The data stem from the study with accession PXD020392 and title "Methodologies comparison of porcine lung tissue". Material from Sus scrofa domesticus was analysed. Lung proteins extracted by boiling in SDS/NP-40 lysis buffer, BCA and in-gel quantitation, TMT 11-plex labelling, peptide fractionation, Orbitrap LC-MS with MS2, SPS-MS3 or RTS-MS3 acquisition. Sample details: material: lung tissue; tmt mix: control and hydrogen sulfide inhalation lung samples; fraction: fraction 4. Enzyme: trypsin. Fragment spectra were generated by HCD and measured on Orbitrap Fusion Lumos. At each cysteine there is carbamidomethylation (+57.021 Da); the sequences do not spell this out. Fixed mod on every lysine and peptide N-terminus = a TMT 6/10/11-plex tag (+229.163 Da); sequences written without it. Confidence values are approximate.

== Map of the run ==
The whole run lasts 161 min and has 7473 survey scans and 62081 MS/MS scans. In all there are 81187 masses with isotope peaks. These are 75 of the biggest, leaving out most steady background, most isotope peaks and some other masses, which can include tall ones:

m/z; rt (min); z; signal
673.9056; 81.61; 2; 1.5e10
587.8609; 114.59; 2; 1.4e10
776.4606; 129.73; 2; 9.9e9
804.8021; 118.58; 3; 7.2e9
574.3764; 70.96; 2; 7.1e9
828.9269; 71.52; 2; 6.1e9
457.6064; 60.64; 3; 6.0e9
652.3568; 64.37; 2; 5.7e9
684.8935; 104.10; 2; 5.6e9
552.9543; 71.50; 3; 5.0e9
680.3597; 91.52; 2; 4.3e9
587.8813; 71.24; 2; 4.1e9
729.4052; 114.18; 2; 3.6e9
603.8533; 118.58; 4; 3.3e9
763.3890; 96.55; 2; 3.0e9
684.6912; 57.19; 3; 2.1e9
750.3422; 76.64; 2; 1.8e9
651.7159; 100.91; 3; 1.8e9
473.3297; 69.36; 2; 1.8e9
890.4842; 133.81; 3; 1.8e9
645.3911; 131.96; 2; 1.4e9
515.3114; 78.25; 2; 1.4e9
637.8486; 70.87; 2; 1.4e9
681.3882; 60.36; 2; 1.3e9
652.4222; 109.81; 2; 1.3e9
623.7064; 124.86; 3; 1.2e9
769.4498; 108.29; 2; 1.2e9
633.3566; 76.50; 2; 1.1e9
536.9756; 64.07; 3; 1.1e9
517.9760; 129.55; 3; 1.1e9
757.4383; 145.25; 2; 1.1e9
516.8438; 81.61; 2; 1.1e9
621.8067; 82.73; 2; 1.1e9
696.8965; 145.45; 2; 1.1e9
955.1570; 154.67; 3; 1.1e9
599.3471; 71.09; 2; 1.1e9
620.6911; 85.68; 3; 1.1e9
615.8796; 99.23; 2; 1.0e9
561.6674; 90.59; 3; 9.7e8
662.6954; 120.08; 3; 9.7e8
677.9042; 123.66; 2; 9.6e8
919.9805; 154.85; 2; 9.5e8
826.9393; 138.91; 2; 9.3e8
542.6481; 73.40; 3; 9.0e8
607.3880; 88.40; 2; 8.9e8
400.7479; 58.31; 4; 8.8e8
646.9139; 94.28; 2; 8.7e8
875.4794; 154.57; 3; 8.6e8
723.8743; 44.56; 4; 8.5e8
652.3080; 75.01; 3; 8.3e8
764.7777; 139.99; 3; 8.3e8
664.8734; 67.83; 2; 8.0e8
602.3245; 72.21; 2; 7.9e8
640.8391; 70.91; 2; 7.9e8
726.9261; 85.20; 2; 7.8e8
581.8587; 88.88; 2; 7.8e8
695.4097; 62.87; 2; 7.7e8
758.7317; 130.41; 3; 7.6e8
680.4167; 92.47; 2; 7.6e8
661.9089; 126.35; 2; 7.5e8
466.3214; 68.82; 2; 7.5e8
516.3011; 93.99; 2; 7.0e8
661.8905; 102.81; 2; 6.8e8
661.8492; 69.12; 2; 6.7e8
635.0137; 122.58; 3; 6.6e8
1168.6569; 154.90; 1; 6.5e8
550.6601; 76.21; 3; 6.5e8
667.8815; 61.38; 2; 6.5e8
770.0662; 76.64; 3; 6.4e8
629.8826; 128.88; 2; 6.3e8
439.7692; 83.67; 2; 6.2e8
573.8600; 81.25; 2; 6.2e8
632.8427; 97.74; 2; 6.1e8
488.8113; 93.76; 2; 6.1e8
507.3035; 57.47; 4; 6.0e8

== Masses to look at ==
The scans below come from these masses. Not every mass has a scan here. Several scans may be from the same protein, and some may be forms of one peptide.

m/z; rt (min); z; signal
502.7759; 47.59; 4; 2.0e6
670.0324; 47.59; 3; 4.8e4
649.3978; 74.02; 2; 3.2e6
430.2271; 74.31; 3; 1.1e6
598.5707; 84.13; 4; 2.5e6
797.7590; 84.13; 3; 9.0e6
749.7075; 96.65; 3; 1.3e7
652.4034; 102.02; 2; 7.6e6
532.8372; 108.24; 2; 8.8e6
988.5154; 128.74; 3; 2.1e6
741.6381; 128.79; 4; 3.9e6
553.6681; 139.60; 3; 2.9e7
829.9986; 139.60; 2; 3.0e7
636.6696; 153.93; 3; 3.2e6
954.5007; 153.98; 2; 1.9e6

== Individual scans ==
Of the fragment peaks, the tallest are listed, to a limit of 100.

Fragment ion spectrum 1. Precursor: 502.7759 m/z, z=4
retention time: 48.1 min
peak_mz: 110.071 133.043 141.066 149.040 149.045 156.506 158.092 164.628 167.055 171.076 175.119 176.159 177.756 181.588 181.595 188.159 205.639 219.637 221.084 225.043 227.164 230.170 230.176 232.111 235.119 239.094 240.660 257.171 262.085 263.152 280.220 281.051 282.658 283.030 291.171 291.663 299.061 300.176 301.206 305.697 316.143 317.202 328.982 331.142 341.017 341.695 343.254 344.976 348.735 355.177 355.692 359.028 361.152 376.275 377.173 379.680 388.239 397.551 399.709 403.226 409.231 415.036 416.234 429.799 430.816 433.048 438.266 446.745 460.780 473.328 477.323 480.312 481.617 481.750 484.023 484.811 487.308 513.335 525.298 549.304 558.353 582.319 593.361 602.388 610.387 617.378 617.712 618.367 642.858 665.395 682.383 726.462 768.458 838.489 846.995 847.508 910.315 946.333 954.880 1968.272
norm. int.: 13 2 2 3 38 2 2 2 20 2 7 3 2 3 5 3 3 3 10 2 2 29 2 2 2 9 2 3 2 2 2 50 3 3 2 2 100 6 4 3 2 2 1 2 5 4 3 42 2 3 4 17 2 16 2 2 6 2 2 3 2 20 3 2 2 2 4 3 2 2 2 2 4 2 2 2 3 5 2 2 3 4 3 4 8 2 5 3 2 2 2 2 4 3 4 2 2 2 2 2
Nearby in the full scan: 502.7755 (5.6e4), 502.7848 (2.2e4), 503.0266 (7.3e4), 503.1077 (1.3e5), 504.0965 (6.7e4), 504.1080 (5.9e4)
Likeliest peptide: AHSGQVTCVAASPHK (fairly confident, 90%)
Peak annotations:
376.28 → y(1)
513.34 → y(2)
257.17 → y(2) 2+
610.39 → y(3)
305.70 → y(3) 2+
768.46 → y(5)
301.21 → b(1)
438.27 → b(2)
219.64 → b(2) 2+
525.30 → b(3)
263.15 → b(3) 2+
582.32 → b(4)
291.66 → b(4) 2+
355.69 → b(5) 2+
593.36 → y(3)-NH3
460.78 → y(7)-H2O 2+
282.66 → b(4)-H2O 2+
446.75 → b(7)-H2O 2+
110.07 → imm(H)
133.04 → imm(C(cam))
230.17 → tag ion

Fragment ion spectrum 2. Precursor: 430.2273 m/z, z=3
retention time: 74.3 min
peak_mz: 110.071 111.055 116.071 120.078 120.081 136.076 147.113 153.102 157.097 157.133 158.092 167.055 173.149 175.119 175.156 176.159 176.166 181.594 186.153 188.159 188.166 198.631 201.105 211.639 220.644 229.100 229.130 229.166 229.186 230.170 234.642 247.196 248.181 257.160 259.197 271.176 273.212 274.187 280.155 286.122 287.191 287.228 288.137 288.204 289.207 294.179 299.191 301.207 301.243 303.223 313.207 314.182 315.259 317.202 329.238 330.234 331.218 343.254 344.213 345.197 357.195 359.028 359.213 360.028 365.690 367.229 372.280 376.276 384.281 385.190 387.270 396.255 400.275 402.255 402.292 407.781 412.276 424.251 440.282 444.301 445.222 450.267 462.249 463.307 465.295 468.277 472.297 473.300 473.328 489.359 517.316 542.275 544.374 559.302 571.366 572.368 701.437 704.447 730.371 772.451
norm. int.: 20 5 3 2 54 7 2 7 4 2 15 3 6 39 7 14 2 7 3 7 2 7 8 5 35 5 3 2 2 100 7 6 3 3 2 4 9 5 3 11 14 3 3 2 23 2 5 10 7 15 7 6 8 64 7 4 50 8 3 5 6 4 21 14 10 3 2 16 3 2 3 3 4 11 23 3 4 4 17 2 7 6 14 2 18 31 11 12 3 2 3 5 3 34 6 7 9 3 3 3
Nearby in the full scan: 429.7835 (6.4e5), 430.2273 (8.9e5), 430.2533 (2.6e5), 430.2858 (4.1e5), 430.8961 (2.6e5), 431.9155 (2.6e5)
Likeliest peptide: THFDPMGVR (confident, 99%)
Peak annotations:
175.12 → y(1)
274.19 → y(2)
462.25 → y(4)
559.30 → y(5)
280.16 → y(5) 2+
331.22 → b(1)
468.28 → b(2)
234.64 → b(2) 2+
730.37 → b(4)
365.69 → b(4) 2+
158.09 → y(1)-NH3
257.16 → y(2)-NH3
314.18 → y(3)-NH3
445.22 → y(4)-NH3
542.28 → y(5)-NH3
450.27 → b(2)-H2O
303.22 → a(1)
440.28 → a(2)
286.12 → internal-PMG
288.14 → internal-MGV
385.19 → internal-PMGV
110.07 → imm(H)
120.08 → imm(F)
230.17 → tag ion

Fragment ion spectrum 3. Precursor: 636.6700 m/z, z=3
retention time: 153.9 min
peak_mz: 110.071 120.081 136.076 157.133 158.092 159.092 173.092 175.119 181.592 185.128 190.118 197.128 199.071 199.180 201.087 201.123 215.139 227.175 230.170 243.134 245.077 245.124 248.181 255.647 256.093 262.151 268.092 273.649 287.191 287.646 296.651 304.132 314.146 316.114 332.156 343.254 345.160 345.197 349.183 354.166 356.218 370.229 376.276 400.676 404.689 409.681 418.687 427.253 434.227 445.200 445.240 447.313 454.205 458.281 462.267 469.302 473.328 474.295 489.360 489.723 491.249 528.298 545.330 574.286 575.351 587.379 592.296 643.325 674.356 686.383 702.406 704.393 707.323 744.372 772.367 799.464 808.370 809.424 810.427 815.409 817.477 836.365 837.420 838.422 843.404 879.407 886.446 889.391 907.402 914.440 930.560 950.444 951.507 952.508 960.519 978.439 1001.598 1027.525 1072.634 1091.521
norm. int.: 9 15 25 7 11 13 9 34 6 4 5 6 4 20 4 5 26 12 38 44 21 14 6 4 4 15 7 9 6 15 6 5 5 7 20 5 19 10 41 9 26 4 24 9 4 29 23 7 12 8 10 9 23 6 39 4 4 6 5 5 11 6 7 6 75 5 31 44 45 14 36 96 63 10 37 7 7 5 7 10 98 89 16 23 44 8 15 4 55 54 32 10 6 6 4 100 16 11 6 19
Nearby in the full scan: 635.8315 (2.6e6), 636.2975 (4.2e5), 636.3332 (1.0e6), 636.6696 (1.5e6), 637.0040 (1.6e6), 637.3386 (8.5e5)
Likeliest peptide: GM(ox)GTDEAAIIEILSSR (confident, 99%)
Peak annotations:
175.12 → y(1)
262.15 → y(2)
349.18 → y(3)
462.27 → y(4)
575.35 → y(5)
704.39 → y(6)
817.48 → y(7)
930.56 → y(8)
1001.60 → y(9)
1072.63 → y(10)
287.19 → b(1)
434.23 → b(2)
491.25 → b(3)
592.30 → b(4)
707.32 → b(5)
836.37 → b(6)
907.40 → b(7)
978.44 → b(8)
1091.52 → b(9)
158.09 → y(1)-NH3
245.12 → y(2)-NH3
332.16 → y(3)-NH3
445.24 → y(4)-NH3
686.38 → y(6)-H2O
799.46 → y(7)-H2O
370.23 → b(2)-CH4SO
427.25 → b(3)-CH4SO
528.30 → b(4)-CH4SO
574.29 → b(4)-H2O
643.33 → b(5)-CH4SO
772.37 → b(6)-CH4SO
843.40 → b(7)-CH4SO
889.39 → b(7)-H2O
914.44 → b(8)-CH4SO
1027.53 → b(9)-CH4SO
808.37 → a(6)
879.41 → a(7)
950.44 → a(8)
157.13 → internal-AI-CO
173.09 → internal-EA-CO
185.13 → internal-AI
199.18 → internal-II-CO
201.09 → internal-EA
201.12 → internal-LS
215.14 → internal-IE-CO
227.18 → internal-II
243.13 → internal-IE
245.08 → internal-DE
316.11 → internal-DEA
356.22 → internal-IIE
469.30 → internal-IIEI
230.17 → tag ion

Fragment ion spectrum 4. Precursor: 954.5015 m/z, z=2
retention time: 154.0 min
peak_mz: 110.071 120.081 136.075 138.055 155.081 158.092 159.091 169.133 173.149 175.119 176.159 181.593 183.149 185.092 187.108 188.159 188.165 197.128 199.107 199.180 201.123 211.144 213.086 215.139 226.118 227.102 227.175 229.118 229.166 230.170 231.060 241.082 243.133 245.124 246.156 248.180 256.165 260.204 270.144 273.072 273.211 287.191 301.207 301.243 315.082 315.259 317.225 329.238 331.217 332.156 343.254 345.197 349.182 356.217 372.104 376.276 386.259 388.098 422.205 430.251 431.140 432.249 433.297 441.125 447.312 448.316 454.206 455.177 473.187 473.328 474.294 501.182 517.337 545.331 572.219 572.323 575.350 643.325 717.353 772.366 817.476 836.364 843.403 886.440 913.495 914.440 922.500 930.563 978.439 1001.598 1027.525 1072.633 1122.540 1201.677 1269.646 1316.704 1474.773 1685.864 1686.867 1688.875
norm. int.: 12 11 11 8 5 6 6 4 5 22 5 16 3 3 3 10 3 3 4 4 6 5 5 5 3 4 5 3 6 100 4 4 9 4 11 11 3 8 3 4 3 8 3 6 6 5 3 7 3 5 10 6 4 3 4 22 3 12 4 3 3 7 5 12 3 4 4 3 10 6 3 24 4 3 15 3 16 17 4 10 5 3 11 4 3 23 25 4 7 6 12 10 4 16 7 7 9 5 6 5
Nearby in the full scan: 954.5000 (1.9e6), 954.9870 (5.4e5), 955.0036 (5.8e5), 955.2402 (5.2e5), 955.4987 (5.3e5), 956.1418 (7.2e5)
Same neutral mass as scan 3, in a different charge state and at about the same time. Shared peaks include scan 3's b(8), y(1), y(3), y(5), y(7), y(8), y(9) and y(10).
Likeliest peptide: GM(ox)GTDEAAIIEILSSR (confident, 99%)
Peak annotations:
175.12 → y(1)
349.18 → y(3)
575.35 → y(5)
817.48 → y(7)
930.56 → y(8)
1001.60 → y(9)
1072.63 → y(10)
1201.68 → y(11)
1316.70 → y(12)
1474.77 → y(14)
287.19 → b(1)
836.36 → b(6)
978.44 → b(8)
158.09 → y(1)-NH3
245.12 → y(2)-NH3
332.16 → y(3)-NH3
643.33 → b(5)-CH4SO
772.37 → b(6)-CH4SO
843.40 → b(7)-CH4SO
914.44 → b(8)-CH4SO
1027.53 → b(9)-CH4SO
1269.65 → b(11)-CH4SO
922.50 → precursor-CH4SO 2+
230.17 → tag ion

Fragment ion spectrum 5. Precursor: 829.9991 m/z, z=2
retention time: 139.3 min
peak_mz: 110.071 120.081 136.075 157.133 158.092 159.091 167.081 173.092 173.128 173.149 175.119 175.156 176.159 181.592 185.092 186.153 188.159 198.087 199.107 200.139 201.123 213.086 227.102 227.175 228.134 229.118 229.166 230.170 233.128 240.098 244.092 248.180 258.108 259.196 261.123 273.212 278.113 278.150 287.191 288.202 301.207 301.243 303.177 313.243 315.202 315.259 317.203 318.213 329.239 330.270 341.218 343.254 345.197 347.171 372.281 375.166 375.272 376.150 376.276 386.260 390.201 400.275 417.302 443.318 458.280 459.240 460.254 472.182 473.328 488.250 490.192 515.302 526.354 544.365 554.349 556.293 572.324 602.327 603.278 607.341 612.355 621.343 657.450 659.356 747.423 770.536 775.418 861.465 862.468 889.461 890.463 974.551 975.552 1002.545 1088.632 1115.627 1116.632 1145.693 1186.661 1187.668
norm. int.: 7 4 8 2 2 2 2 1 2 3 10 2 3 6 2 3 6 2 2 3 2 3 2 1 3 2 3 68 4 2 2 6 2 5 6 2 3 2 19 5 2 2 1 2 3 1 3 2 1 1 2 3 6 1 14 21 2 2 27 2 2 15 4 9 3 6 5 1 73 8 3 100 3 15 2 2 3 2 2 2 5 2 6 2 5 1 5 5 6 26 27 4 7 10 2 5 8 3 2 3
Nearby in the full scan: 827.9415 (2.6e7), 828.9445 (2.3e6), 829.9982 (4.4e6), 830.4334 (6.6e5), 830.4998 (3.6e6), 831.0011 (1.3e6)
Likeliest peptide: GLDPYNILAPK (confident, 99%)
Peak annotations:
376.28 → y(1)
473.33 → y(2)
544.37 → y(3)
657.45 → y(4)
770.54 → y(5)
287.19 → b(1)
400.28 → b(2)
515.30 → b(3)
612.36 → b(4)
775.42 → b(5)
889.46 → b(6)
1002.55 → b(7)
1115.63 → b(8)
1186.66 → b(9)
526.35 → y(3)-H2O
259.20 → a(1)
372.28 → a(2)
747.42 → a(5)
861.47 → a(6)
974.55 → a(7)
185.09 → internal-DP-CO
200.14 → internal-NI-CO
201.12 → internal-LD-CO
213.09 → internal-DP
227.18 → internal-IL
228.13 → internal-NI
229.12 → internal-LD
233.13 → internal-PY-CO
261.12 → internal-PY
278.11 → internal-YN
341.22 → internal-NIL
375.17 → internal-PYN
376.15 → internal-DPY
488.25 → internal-PYNI
490.19 → internal-DPYN
136.08 → imm(Y)
230.17 → tag ion
862.47 → a(6) isotope
890.46 → b(6) isotope

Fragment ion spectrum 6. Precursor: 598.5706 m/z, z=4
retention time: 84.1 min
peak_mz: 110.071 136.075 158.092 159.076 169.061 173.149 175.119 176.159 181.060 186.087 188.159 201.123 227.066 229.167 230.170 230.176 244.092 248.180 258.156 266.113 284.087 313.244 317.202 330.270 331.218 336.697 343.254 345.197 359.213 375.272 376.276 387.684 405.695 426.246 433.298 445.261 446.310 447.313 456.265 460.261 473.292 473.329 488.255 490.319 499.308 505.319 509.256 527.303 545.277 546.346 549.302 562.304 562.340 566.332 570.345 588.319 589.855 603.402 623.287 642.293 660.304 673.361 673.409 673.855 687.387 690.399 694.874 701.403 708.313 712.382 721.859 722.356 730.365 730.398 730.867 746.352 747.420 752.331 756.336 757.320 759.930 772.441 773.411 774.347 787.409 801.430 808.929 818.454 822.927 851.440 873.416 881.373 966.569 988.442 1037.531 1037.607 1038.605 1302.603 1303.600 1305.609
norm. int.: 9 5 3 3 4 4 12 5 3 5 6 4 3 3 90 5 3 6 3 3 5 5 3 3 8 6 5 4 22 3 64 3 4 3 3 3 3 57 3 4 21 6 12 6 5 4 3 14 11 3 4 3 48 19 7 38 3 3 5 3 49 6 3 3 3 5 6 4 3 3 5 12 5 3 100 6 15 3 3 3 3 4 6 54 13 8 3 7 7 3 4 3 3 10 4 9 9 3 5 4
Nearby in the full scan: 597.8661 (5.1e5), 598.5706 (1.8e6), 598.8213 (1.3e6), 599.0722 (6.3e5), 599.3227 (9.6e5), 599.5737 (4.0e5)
Likeliest peptide: EEGDNVDKDLAGQDAK (confident, 99%)
Peak annotations:
376.28 → y(1)
447.31 → y(2)
562.34 → y(3)
690.40 → y(4)
747.42 → y(5)
818.45 → y(6)
759.93 → y(10) 2+
359.21 → b(1)
488.26 → b(2)
545.28 → b(3)
660.30 → b(4)
774.35 → b(5)
873.42 → b(6)
988.44 → b(7)
730.87 → b(9) 2+
787.41 → b(10) 2+
822.93 → b(11) 2+
851.44 → b(12) 2+
336.70 → y(4)-H2O 2+
730.40 → y(5)-NH3
801.43 → y(6)-NH3
642.29 → b(4)-H2O
756.34 → b(5)-H2O
757.32 → b(5)-NH3
721.86 → b(9)-H2O 2+
722.36 → b(9)-NH3 2+
331.22 → a(1)
460.26 → a(2)
746.35 → a(5)
158.09 → internal-GQ-CO
186.09 → internal-GQ
244.09 → internal-QD
473.29 → internal-DK
588.32 → internal-DKD
687.39 → internal-VDKD
701.40 → internal-DKDL
230.17 → tag ion

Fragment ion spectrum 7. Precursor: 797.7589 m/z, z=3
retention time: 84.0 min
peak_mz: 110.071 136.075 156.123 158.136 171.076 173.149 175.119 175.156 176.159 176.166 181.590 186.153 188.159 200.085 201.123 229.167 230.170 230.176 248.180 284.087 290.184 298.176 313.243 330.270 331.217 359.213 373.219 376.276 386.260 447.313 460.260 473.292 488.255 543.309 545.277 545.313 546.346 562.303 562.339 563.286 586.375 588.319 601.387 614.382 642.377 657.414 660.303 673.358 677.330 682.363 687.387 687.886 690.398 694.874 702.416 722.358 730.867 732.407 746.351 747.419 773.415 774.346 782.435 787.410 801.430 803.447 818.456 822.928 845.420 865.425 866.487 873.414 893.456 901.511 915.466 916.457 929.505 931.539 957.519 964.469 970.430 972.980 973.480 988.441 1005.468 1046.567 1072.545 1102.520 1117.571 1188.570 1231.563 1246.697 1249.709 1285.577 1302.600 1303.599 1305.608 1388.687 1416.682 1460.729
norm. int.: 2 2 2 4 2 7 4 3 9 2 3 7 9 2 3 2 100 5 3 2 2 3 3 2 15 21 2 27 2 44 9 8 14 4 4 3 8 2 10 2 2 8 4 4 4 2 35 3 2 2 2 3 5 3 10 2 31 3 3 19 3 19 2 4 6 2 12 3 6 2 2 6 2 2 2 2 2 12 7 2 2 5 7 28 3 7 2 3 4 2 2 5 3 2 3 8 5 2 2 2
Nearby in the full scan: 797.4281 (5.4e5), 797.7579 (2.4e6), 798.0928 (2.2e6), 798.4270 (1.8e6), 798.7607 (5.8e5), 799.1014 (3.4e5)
Same neutral mass as scan 6, at another charge and at about the same time. Shared peaks include scan 6's b(10) 2+, b(11) 2+, y(1), y(2), y(3), y(4), y(5) and y(6).
Likeliest peptide: EEGDNVDKDLAGQDAK (confident, 99%)
Peak annotations:
376.28 → y(1)
447.31 → y(2)
562.34 → y(3)
690.40 → y(4)
747.42 → y(5)
818.46 → y(6)
931.54 → y(7)
1046.57 → y(8)
702.42 → y(9) 2+
866.49 → y(12) 2+
359.21 → b(1)
488.26 → b(2)
545.28 → b(3)
660.30 → b(4)
774.35 → b(5)
873.41 → b(6)
988.44 → b(7)
673.36 → b(8) 2+
1460.73 → b(9)
730.87 → b(9) 2+
787.41 → b(10) 2+
822.93 → b(11) 2+
915.47 → b(13) 2+
972.98 → b(14) 2+
545.31 → y(3)-NH3
801.43 → y(6)-NH3
970.43 → b(7)-H2O
722.36 → b(9)-NH3 2+
964.47 → b(14)-NH3 2+
331.22 → a(1)
460.26 → a(2)
746.35 → a(5)
845.42 → a(6)
473.29 → internal-DK
586.38 → internal-KDL
588.32 → internal-DKD
657.41 → internal-KDLA
687.39 → internal-VDKD
230.17 → tag ion
973.48 → b(14) 2+ isotope

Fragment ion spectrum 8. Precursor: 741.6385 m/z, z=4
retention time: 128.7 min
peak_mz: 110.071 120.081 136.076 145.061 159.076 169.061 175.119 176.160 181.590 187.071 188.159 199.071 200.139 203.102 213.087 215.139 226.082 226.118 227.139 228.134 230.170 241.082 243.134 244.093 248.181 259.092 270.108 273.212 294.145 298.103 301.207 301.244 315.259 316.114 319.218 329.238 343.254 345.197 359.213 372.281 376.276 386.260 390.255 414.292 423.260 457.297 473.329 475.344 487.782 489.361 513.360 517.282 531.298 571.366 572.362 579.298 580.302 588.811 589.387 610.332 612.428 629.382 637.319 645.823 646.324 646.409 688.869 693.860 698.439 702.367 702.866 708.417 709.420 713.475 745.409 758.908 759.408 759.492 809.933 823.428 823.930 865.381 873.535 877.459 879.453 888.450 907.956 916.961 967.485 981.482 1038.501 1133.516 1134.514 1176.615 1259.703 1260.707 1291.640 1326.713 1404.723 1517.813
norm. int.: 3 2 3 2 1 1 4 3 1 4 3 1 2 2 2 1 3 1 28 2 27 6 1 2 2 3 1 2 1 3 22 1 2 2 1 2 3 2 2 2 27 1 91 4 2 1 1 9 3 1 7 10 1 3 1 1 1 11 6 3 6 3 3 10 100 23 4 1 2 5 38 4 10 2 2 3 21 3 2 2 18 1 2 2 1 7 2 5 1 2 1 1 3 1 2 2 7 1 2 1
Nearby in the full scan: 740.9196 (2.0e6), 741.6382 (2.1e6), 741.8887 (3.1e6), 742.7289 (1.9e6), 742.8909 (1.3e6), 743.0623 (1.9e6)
Likeliest peptide: EKEESDDILEEGEENLGNVK (confident, 99%)
Peak annotations:
376.28 → y(1)
475.34 → y(2)
589.39 → y(3)
646.41 → y(4)
759.49 → y(5)
873.54 → y(6)
359.21 → b(1)
423.26 → b(3) 2+
487.78 → b(4) 2+
531.30 → b(5) 2+
1176.62 → b(6)
588.81 → b(6) 2+
1291.64 → b(7)
646.32 → b(7) 2+
1404.72 → b(8)
702.87 → b(8) 2+
1517.81 → b(9)
759.41 → b(9) 2+
823.93 → b(10) 2+
888.45 → b(11) 2+
916.96 → b(12) 2+
981.48 → b(13) 2+
572.36 → y(3)-NH3
629.38 → y(4)-NH3
580.30 → b(6)-NH3 2+
637.32 → b(7)-H2O 2+
693.86 → b(8)-H2O 2+
879.45 → b(11)-H2O 2+
907.96 → b(12)-H2O 2+
159.08 → internal-EG-CO
169.06 → internal-EG-H2O
187.07 → internal-EG
200.14 → internal-NL-CO
215.14 → internal-LE-CO
226.08 → internal-EN-H2O
228.13 → internal-NL
241.08 → internal-EE-H2O
243.13 → internal-LE
244.09 → internal-EN
259.09 → internal-EE
298.10 → internal-EEG-H2O
316.11 → internal-EEG
230.17 → tag ion

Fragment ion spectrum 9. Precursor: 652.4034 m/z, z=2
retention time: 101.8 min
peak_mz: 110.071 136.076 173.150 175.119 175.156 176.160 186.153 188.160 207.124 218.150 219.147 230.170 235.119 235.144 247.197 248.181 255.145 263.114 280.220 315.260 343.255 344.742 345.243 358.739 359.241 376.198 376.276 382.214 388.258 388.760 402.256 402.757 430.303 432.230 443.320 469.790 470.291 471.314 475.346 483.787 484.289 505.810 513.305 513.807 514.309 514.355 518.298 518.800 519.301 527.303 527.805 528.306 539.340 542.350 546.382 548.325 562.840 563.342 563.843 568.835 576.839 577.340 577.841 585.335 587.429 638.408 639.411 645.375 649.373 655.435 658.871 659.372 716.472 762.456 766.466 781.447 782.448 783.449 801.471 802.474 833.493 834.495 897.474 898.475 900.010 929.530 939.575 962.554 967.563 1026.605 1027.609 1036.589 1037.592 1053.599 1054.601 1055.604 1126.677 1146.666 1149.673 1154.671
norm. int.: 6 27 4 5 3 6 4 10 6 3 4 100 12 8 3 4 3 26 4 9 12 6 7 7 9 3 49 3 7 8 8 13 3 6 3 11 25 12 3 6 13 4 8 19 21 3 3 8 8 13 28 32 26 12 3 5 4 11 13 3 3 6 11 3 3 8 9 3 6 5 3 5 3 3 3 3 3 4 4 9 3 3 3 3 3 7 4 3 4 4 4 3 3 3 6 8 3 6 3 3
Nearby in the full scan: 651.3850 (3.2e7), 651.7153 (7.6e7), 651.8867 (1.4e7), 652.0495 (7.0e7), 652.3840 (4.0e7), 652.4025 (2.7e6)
Likeliest peptide: LQALTGDK (confident, 98%)
Peak annotations:
376.28 → y(1)
548.33 → y(3)
649.37 → y(4)
762.46 → y(5)
833.49 → y(6)
343.26 → b(1)
471.31 → b(2)
542.35 → b(3)
655.44 → b(4)
638.41 → b(4)-NH3
315.26 → a(1)
443.32 → a(2)
514.36 → a(3)
230.17 → tag ion
834.50 → y(6) isotope

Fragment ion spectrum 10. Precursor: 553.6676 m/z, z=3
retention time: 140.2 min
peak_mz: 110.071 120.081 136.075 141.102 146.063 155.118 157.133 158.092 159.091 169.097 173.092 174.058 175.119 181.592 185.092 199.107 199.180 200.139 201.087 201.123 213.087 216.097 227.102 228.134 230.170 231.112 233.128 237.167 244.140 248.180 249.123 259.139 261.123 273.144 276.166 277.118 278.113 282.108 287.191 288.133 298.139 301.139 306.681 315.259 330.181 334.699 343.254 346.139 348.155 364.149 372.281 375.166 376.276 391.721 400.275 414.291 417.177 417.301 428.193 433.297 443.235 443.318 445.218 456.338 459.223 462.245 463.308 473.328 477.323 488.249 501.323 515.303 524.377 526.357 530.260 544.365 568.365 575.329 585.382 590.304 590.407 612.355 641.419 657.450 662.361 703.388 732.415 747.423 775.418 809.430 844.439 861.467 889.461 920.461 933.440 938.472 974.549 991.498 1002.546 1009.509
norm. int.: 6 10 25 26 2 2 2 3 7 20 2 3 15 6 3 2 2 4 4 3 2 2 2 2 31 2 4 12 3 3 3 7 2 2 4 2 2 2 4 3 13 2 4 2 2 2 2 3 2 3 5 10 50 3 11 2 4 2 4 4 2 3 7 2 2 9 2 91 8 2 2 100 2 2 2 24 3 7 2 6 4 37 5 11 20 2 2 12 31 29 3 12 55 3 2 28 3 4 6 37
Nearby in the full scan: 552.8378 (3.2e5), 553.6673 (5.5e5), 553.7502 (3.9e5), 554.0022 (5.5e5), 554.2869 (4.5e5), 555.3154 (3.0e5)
Same neutral mass as scan 5, at another charge. The peaks in common include that scan's b(4), b(5), b(6), b(7), y(1), y(2), y(3) and y(4).
Likeliest peptide: GLDPYNILAPK (confident, 99%)
Peak annotations:
376.28 → y(1)
473.33 → y(2)
237.17 → y(2) 2+
544.37 → y(3)
657.45 → y(4)
287.19 → b(1)
400.28 → b(2)
515.30 → b(3)
612.36 → b(4)
775.42 → b(5)
889.46 → b(6)
1002.55 → b(7)
526.36 → y(3)-H2O
372.28 → a(2)
747.42 → a(5)
861.47 → a(6)
974.55 → a(7)
141.10 → internal-AP-CO
169.10 → internal-AP
185.09 → internal-DP-CO
200.14 → internal-NI-CO
213.09 → internal-DP
228.13 → internal-NI
233.13 → internal-PY-CO
261.12 → internal-PY
278.11 → internal-YN
375.17 → internal-PYN
488.25 → internal-PYNI
136.08 → imm(Y)
230.17 → tag ion

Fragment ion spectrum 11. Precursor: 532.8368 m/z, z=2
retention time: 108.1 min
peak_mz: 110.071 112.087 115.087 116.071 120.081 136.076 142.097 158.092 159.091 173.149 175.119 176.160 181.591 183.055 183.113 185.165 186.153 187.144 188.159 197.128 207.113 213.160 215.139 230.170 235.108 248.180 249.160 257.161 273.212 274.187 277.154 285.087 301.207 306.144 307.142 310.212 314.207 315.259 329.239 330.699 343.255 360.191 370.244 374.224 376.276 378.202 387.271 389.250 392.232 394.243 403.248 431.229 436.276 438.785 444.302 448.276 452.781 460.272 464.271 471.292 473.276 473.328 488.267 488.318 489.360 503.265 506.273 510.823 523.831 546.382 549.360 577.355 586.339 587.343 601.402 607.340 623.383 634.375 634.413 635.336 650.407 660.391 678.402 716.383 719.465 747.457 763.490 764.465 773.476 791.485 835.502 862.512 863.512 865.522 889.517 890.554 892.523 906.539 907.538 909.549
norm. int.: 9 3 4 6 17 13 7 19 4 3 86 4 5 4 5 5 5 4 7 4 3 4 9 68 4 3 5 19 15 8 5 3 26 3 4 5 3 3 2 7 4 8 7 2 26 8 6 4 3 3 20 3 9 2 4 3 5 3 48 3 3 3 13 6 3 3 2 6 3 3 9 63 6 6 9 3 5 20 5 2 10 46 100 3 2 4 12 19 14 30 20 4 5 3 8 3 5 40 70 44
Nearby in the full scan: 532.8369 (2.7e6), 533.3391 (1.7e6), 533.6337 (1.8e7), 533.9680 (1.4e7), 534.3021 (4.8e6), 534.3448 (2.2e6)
Likeliest peptide: AYLTLVR (confident, 99%)
Peak annotations:
175.12 → y(1)
274.19 → y(2)
387.27 → y(3)
488.32 → y(4)
601.40 → y(5)
764.47 → y(6)
301.21 → b(1)
464.27 → b(2)
577.36 → b(3)
678.40 → b(4)
791.49 → b(5)
890.55 → b(6)
158.09 → y(1)-NH3
257.16 → y(2)-NH3
370.24 → y(3)-NH3
471.29 → y(4)-NH3
374.22 → y(6)-NH3 2+
660.39 → b(4)-H2O
773.48 → b(5)-H2O
273.21 → a(1)
436.28 → a(2)
549.36 → a(3)
650.41 → a(4)
763.49 → a(5)
523.83 → precursor-H2O 2+
185.17 → internal-LV-CO
187.14 → internal-LT-CO
197.13 → internal-LT-H2O
213.16 → internal-LV
215.14 → internal-LT
249.16 → internal-YL-CO
277.15 → internal-YL
314.21 → internal-TLV
360.19 → internal-YLT-H2O
378.20 → internal-YLT
112.09 → imm(R-NH3)
136.08 → imm(Y)
230.17 → tag ion

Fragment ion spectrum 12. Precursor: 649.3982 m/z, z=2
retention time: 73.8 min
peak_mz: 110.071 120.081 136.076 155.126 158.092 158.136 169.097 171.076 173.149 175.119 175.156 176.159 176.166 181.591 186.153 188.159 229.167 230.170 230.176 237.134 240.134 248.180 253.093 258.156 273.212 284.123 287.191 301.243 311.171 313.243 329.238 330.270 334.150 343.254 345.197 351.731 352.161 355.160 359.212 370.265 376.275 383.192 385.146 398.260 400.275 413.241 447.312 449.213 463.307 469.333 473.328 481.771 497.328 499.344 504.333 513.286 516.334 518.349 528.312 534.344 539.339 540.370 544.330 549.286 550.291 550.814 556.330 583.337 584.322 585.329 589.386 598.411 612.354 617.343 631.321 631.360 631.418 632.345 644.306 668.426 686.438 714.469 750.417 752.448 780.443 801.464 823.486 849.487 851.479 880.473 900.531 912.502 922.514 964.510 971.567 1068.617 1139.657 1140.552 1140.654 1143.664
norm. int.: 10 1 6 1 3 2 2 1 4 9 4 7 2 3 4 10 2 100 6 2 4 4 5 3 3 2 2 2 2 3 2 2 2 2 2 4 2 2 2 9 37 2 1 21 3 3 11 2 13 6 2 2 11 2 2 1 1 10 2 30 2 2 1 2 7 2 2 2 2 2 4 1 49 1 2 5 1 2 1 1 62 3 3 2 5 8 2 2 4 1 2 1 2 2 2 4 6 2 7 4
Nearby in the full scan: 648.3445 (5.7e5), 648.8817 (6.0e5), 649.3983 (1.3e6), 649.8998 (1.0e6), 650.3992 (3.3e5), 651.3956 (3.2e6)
Likeliest peptide: PAVDPAAAK (confident, 99%)
Peak annotations:
376.28 → y(1)
447.31 → y(2)
518.35 → y(3)
589.39 → y(4)
686.44 → y(5)
801.46 → y(6)
900.53 → y(7)
971.57 → y(8)
398.26 → b(2)
497.33 → b(3)
612.35 → b(4)
780.44 → b(6)
851.48 → b(7)
922.51 → b(8)
370.27 → a(2)
469.33 → a(3)
752.45 → a(6)
823.49 → a(7)
240.13 → internal-PAA
284.12 → internal-DPA
311.17 → internal-PAAA
355.16 → internal-DPAA
383.19 → internal-AVDP
230.17 → tag ion

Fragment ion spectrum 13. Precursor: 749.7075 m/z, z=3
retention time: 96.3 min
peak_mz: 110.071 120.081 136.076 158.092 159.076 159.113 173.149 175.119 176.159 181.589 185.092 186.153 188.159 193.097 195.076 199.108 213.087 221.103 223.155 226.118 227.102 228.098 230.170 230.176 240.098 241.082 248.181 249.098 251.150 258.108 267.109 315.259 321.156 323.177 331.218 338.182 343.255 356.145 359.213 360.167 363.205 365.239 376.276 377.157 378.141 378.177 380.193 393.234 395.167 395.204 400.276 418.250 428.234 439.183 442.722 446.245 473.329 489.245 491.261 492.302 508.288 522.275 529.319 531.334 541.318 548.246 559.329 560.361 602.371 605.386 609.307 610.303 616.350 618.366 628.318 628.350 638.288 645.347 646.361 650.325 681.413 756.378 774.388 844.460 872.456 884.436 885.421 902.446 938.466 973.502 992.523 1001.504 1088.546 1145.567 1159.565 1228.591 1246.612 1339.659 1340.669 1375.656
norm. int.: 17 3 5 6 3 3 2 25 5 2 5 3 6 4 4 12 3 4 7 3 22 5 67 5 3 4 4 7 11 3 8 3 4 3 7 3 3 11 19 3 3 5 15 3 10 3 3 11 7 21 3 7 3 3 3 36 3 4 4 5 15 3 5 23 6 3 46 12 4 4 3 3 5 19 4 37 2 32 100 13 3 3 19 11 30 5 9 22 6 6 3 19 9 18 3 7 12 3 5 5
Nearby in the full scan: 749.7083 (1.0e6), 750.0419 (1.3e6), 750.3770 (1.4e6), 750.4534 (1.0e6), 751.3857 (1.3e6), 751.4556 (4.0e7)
Likeliest peptide: ESLSPEETGSVQEHLGYR (confident, 99%)
Peak annotations:
175.12 → y(1)
338.18 → y(2)
395.20 → y(3)
508.29 → y(4)
645.35 → y(5)
323.18 → y(5) 2+
774.39 → y(6)
902.45 → y(7)
1088.55 → y(9)
1145.57 → y(10)
1375.66 → y(12)
359.21 → b(1)
446.25 → b(2)
559.33 → b(3)
646.36 → b(4)
872.46 → b(6)
1001.50 → b(7)
1159.57 → b(9)
158.09 → y(1)-NH3
321.16 → y(2)-NH3
378.18 → y(3)-NH3
491.26 → y(4)-NH3
628.32 → y(5)-NH3
756.38 → y(6)-H2O
884.44 → y(7)-H2O
885.42 → y(7)-NH3
442.72 → y(7)-H2O 2+
428.23 → b(2)-H2O
541.32 → b(3)-H2O
628.35 → b(4)-H2O
1228.59 → b(10)-H2O
331.22 → a(1)
418.25 → a(2)
531.33 → a(3)
618.37 → a(4)
844.46 → a(6)
973.50 → a(7)
159.08 → internal-TG
185.09 → internal-SP
199.11 → internal-PE-CO
223.16 → internal-HL-CO
227.10 → internal-PE
240.10 → internal-QE-H2O
249.10 → internal-EH-H2O
251.15 → internal-HL
258.11 → internal-QE
267.11 → internal-EH
356.15 → internal-PEE
377.16 → internal-QEH-H2O
380.19 → internal-EHL
395.17 → internal-QEH
110.07 → imm(H)
136.08 → imm(Y)
230.17 → tag ion

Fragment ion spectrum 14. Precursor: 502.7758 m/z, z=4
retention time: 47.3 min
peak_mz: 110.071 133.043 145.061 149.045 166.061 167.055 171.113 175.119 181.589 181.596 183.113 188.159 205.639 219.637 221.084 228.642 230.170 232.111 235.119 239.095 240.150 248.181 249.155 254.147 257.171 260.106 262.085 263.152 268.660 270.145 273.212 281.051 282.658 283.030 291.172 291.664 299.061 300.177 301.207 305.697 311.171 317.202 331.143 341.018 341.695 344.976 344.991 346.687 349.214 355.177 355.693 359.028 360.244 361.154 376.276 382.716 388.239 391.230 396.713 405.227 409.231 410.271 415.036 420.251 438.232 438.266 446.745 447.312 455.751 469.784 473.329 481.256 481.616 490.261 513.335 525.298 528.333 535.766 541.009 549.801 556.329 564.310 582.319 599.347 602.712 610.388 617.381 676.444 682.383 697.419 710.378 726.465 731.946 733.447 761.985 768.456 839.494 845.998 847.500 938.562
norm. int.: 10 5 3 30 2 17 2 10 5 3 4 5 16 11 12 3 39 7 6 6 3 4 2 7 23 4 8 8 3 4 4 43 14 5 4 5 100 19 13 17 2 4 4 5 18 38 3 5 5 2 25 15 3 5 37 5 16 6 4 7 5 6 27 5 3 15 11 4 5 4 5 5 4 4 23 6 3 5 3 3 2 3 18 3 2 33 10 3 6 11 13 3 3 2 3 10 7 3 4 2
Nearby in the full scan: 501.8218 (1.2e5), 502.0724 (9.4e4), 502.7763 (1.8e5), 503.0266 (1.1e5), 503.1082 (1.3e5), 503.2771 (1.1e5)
Same precursor as scan 1. The peaks in common include that scan's b(4) 2+, b(5) 2+, y(1), y(2), y(2) 2+, y(3), y(3) 2+ and y(5).
Likeliest peptide: AHSGQVTCVAASPHK (confident, 99%)
Peak annotations:
376.28 → y(1)
513.34 → y(2)
257.17 → y(2) 2+
610.39 → y(3)
305.70 → y(3) 2+
697.42 → y(4)
349.21 → y(4) 2+
768.46 → y(5)
839.49 → y(6)
420.25 → y(6) 2+
938.56 → y(7)
469.78 → y(7) 2+
549.80 → y(8) 2+
301.21 → b(1)
438.27 → b(2)
219.64 → b(2) 2+
525.30 → b(3)
263.15 → b(3) 2+
582.32 → b(4)
291.66 → b(4) 2+
710.38 → b(5)
355.69 → b(5) 2+
405.23 → b(6) 2+
455.75 → b(7) 2+
535.77 → b(8) 2+
254.15 → b(3)-H2O 2+
564.31 → b(4)-H2O
282.66 → b(4)-H2O 2+
346.69 → b(5)-H2O 2+
396.71 → b(6)-NH3 2+
446.75 → b(7)-H2O 2+
273.21 → a(1)
410.27 → a(2)
682.38 → a(5)
331.14 → internal-CVA
361.15 → internal-VTC
110.07 → imm(H)
133.04 → imm(C(cam))
230.17 → tag ion

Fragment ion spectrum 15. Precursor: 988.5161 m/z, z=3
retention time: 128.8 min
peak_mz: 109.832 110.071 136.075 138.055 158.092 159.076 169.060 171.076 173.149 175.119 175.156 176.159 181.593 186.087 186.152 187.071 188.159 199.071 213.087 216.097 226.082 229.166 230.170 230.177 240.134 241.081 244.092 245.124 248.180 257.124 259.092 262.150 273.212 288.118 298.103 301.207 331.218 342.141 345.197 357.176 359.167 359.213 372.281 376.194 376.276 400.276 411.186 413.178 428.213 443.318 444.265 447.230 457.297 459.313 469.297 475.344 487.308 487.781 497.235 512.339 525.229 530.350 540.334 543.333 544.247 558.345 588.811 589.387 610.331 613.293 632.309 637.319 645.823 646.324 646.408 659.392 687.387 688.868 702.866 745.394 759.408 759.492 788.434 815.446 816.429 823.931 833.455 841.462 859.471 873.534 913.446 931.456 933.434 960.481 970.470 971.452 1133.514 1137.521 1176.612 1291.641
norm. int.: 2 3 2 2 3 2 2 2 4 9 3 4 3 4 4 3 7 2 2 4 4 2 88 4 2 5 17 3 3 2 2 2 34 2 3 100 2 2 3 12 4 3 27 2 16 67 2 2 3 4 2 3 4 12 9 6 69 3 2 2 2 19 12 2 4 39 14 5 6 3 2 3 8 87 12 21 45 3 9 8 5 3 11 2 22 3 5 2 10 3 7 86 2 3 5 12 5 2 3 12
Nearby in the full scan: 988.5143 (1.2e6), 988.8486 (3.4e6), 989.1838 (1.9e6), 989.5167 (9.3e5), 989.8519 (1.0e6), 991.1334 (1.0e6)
The same neutral mass as scan 8, in a different charge state and at about the same time. The peaks in common include scan 8's b(9) 2+, b(10) 2+, y(1), y(2), y(3), y(4), y(5) and y(6).
Likeliest peptide: EKEESDDILEEGEENLGNVK (confident, 99%)
Peak annotations:
376.28 → y(1)
475.34 → y(2)
589.39 → y(3)
646.41 → y(4)
759.49 → y(5)
873.53 → y(6)
359.21 → b(1)
487.78 → b(4) 2+
1176.61 → b(6)
588.81 → b(6) 2+
1291.64 → b(7)
646.32 → b(7) 2+
702.87 → b(8) 2+
759.41 → b(9) 2+
823.93 → b(10) 2+
637.32 → b(7)-H2O 2+
331.22 → a(1)
230.17 → tag ion

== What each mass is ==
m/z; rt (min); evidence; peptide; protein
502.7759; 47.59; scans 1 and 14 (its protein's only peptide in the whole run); AHSGQVTCVAASPHK; Methylosome protein WDR77 (A0A480YSR3) (rests on one peptide)
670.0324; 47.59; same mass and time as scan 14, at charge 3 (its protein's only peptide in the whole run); AHSGQVTCVAASPHK; Methylosome protein WDR77 (A0A480YSR3) (rests on one peptide)
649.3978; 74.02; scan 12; PAVDPAAAK; CIAPIN1
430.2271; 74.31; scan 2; THFDPMGVR; tRNA (guanine(27)-N(2))-dimethyltransferase (A0A8D0ZG80)
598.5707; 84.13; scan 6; EEGDNVDKDLAGQDAK; Annexin (A0A8D0QD53)
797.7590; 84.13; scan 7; EEGDNVDKDLAGQDAK; Annexin (A0A8D0QD53)
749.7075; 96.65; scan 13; ESLSPEETGSVQEHLGYR; CIAPIN1
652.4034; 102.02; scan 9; LQALTGDK; CIAPIN1
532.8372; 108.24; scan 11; AYLTLVR; Annexin (A0A8D0QD53)
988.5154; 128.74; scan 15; EKEESDDILEEGEENLGNVK; tRNA (guanine(27)-N(2))-dimethyltransferase (A0A8D0ZG80)
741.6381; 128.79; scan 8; EKEESDDILEEGEENLGNVK; tRNA (guanine(27)-N(2))-dimethyltransferase (A0A8D0ZG80)
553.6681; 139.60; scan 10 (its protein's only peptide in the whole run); GLDPYNILAPK; COX5B (rests on one peptide)
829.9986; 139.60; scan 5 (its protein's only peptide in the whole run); GLDPYNILAPK; COX5B (rests on one peptide)
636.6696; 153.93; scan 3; GM(ox)GTDEAAIIEILSSR; Annexin (A0A8D0QD53)
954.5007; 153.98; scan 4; GM(ox)GTDEAAIIEILSSR; Annexin (A0A8D0QD53)

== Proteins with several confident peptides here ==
- Scans 2, 8 and 15: 2 peptides of tRNA (guanine(27)-N(2))-dimethyltransferase (A0A8D0ZG80). These scans cover residues 433-452 and 753-761 of its 818 residues.
- Scans 3, 4, 6, 7 and 11: 3 peptides of Annexin (A0A8D0QD53). These scans cover residues 83-98, 215-230 and 289-295 of its 370 residues.
- Scans 9, 12 and 13: 3 peptides of Anamorsin (CIAPIN1, A0A0B8RZN7). These scans cover residues 32-39, 133-150 and 186-194 of its 310 residues.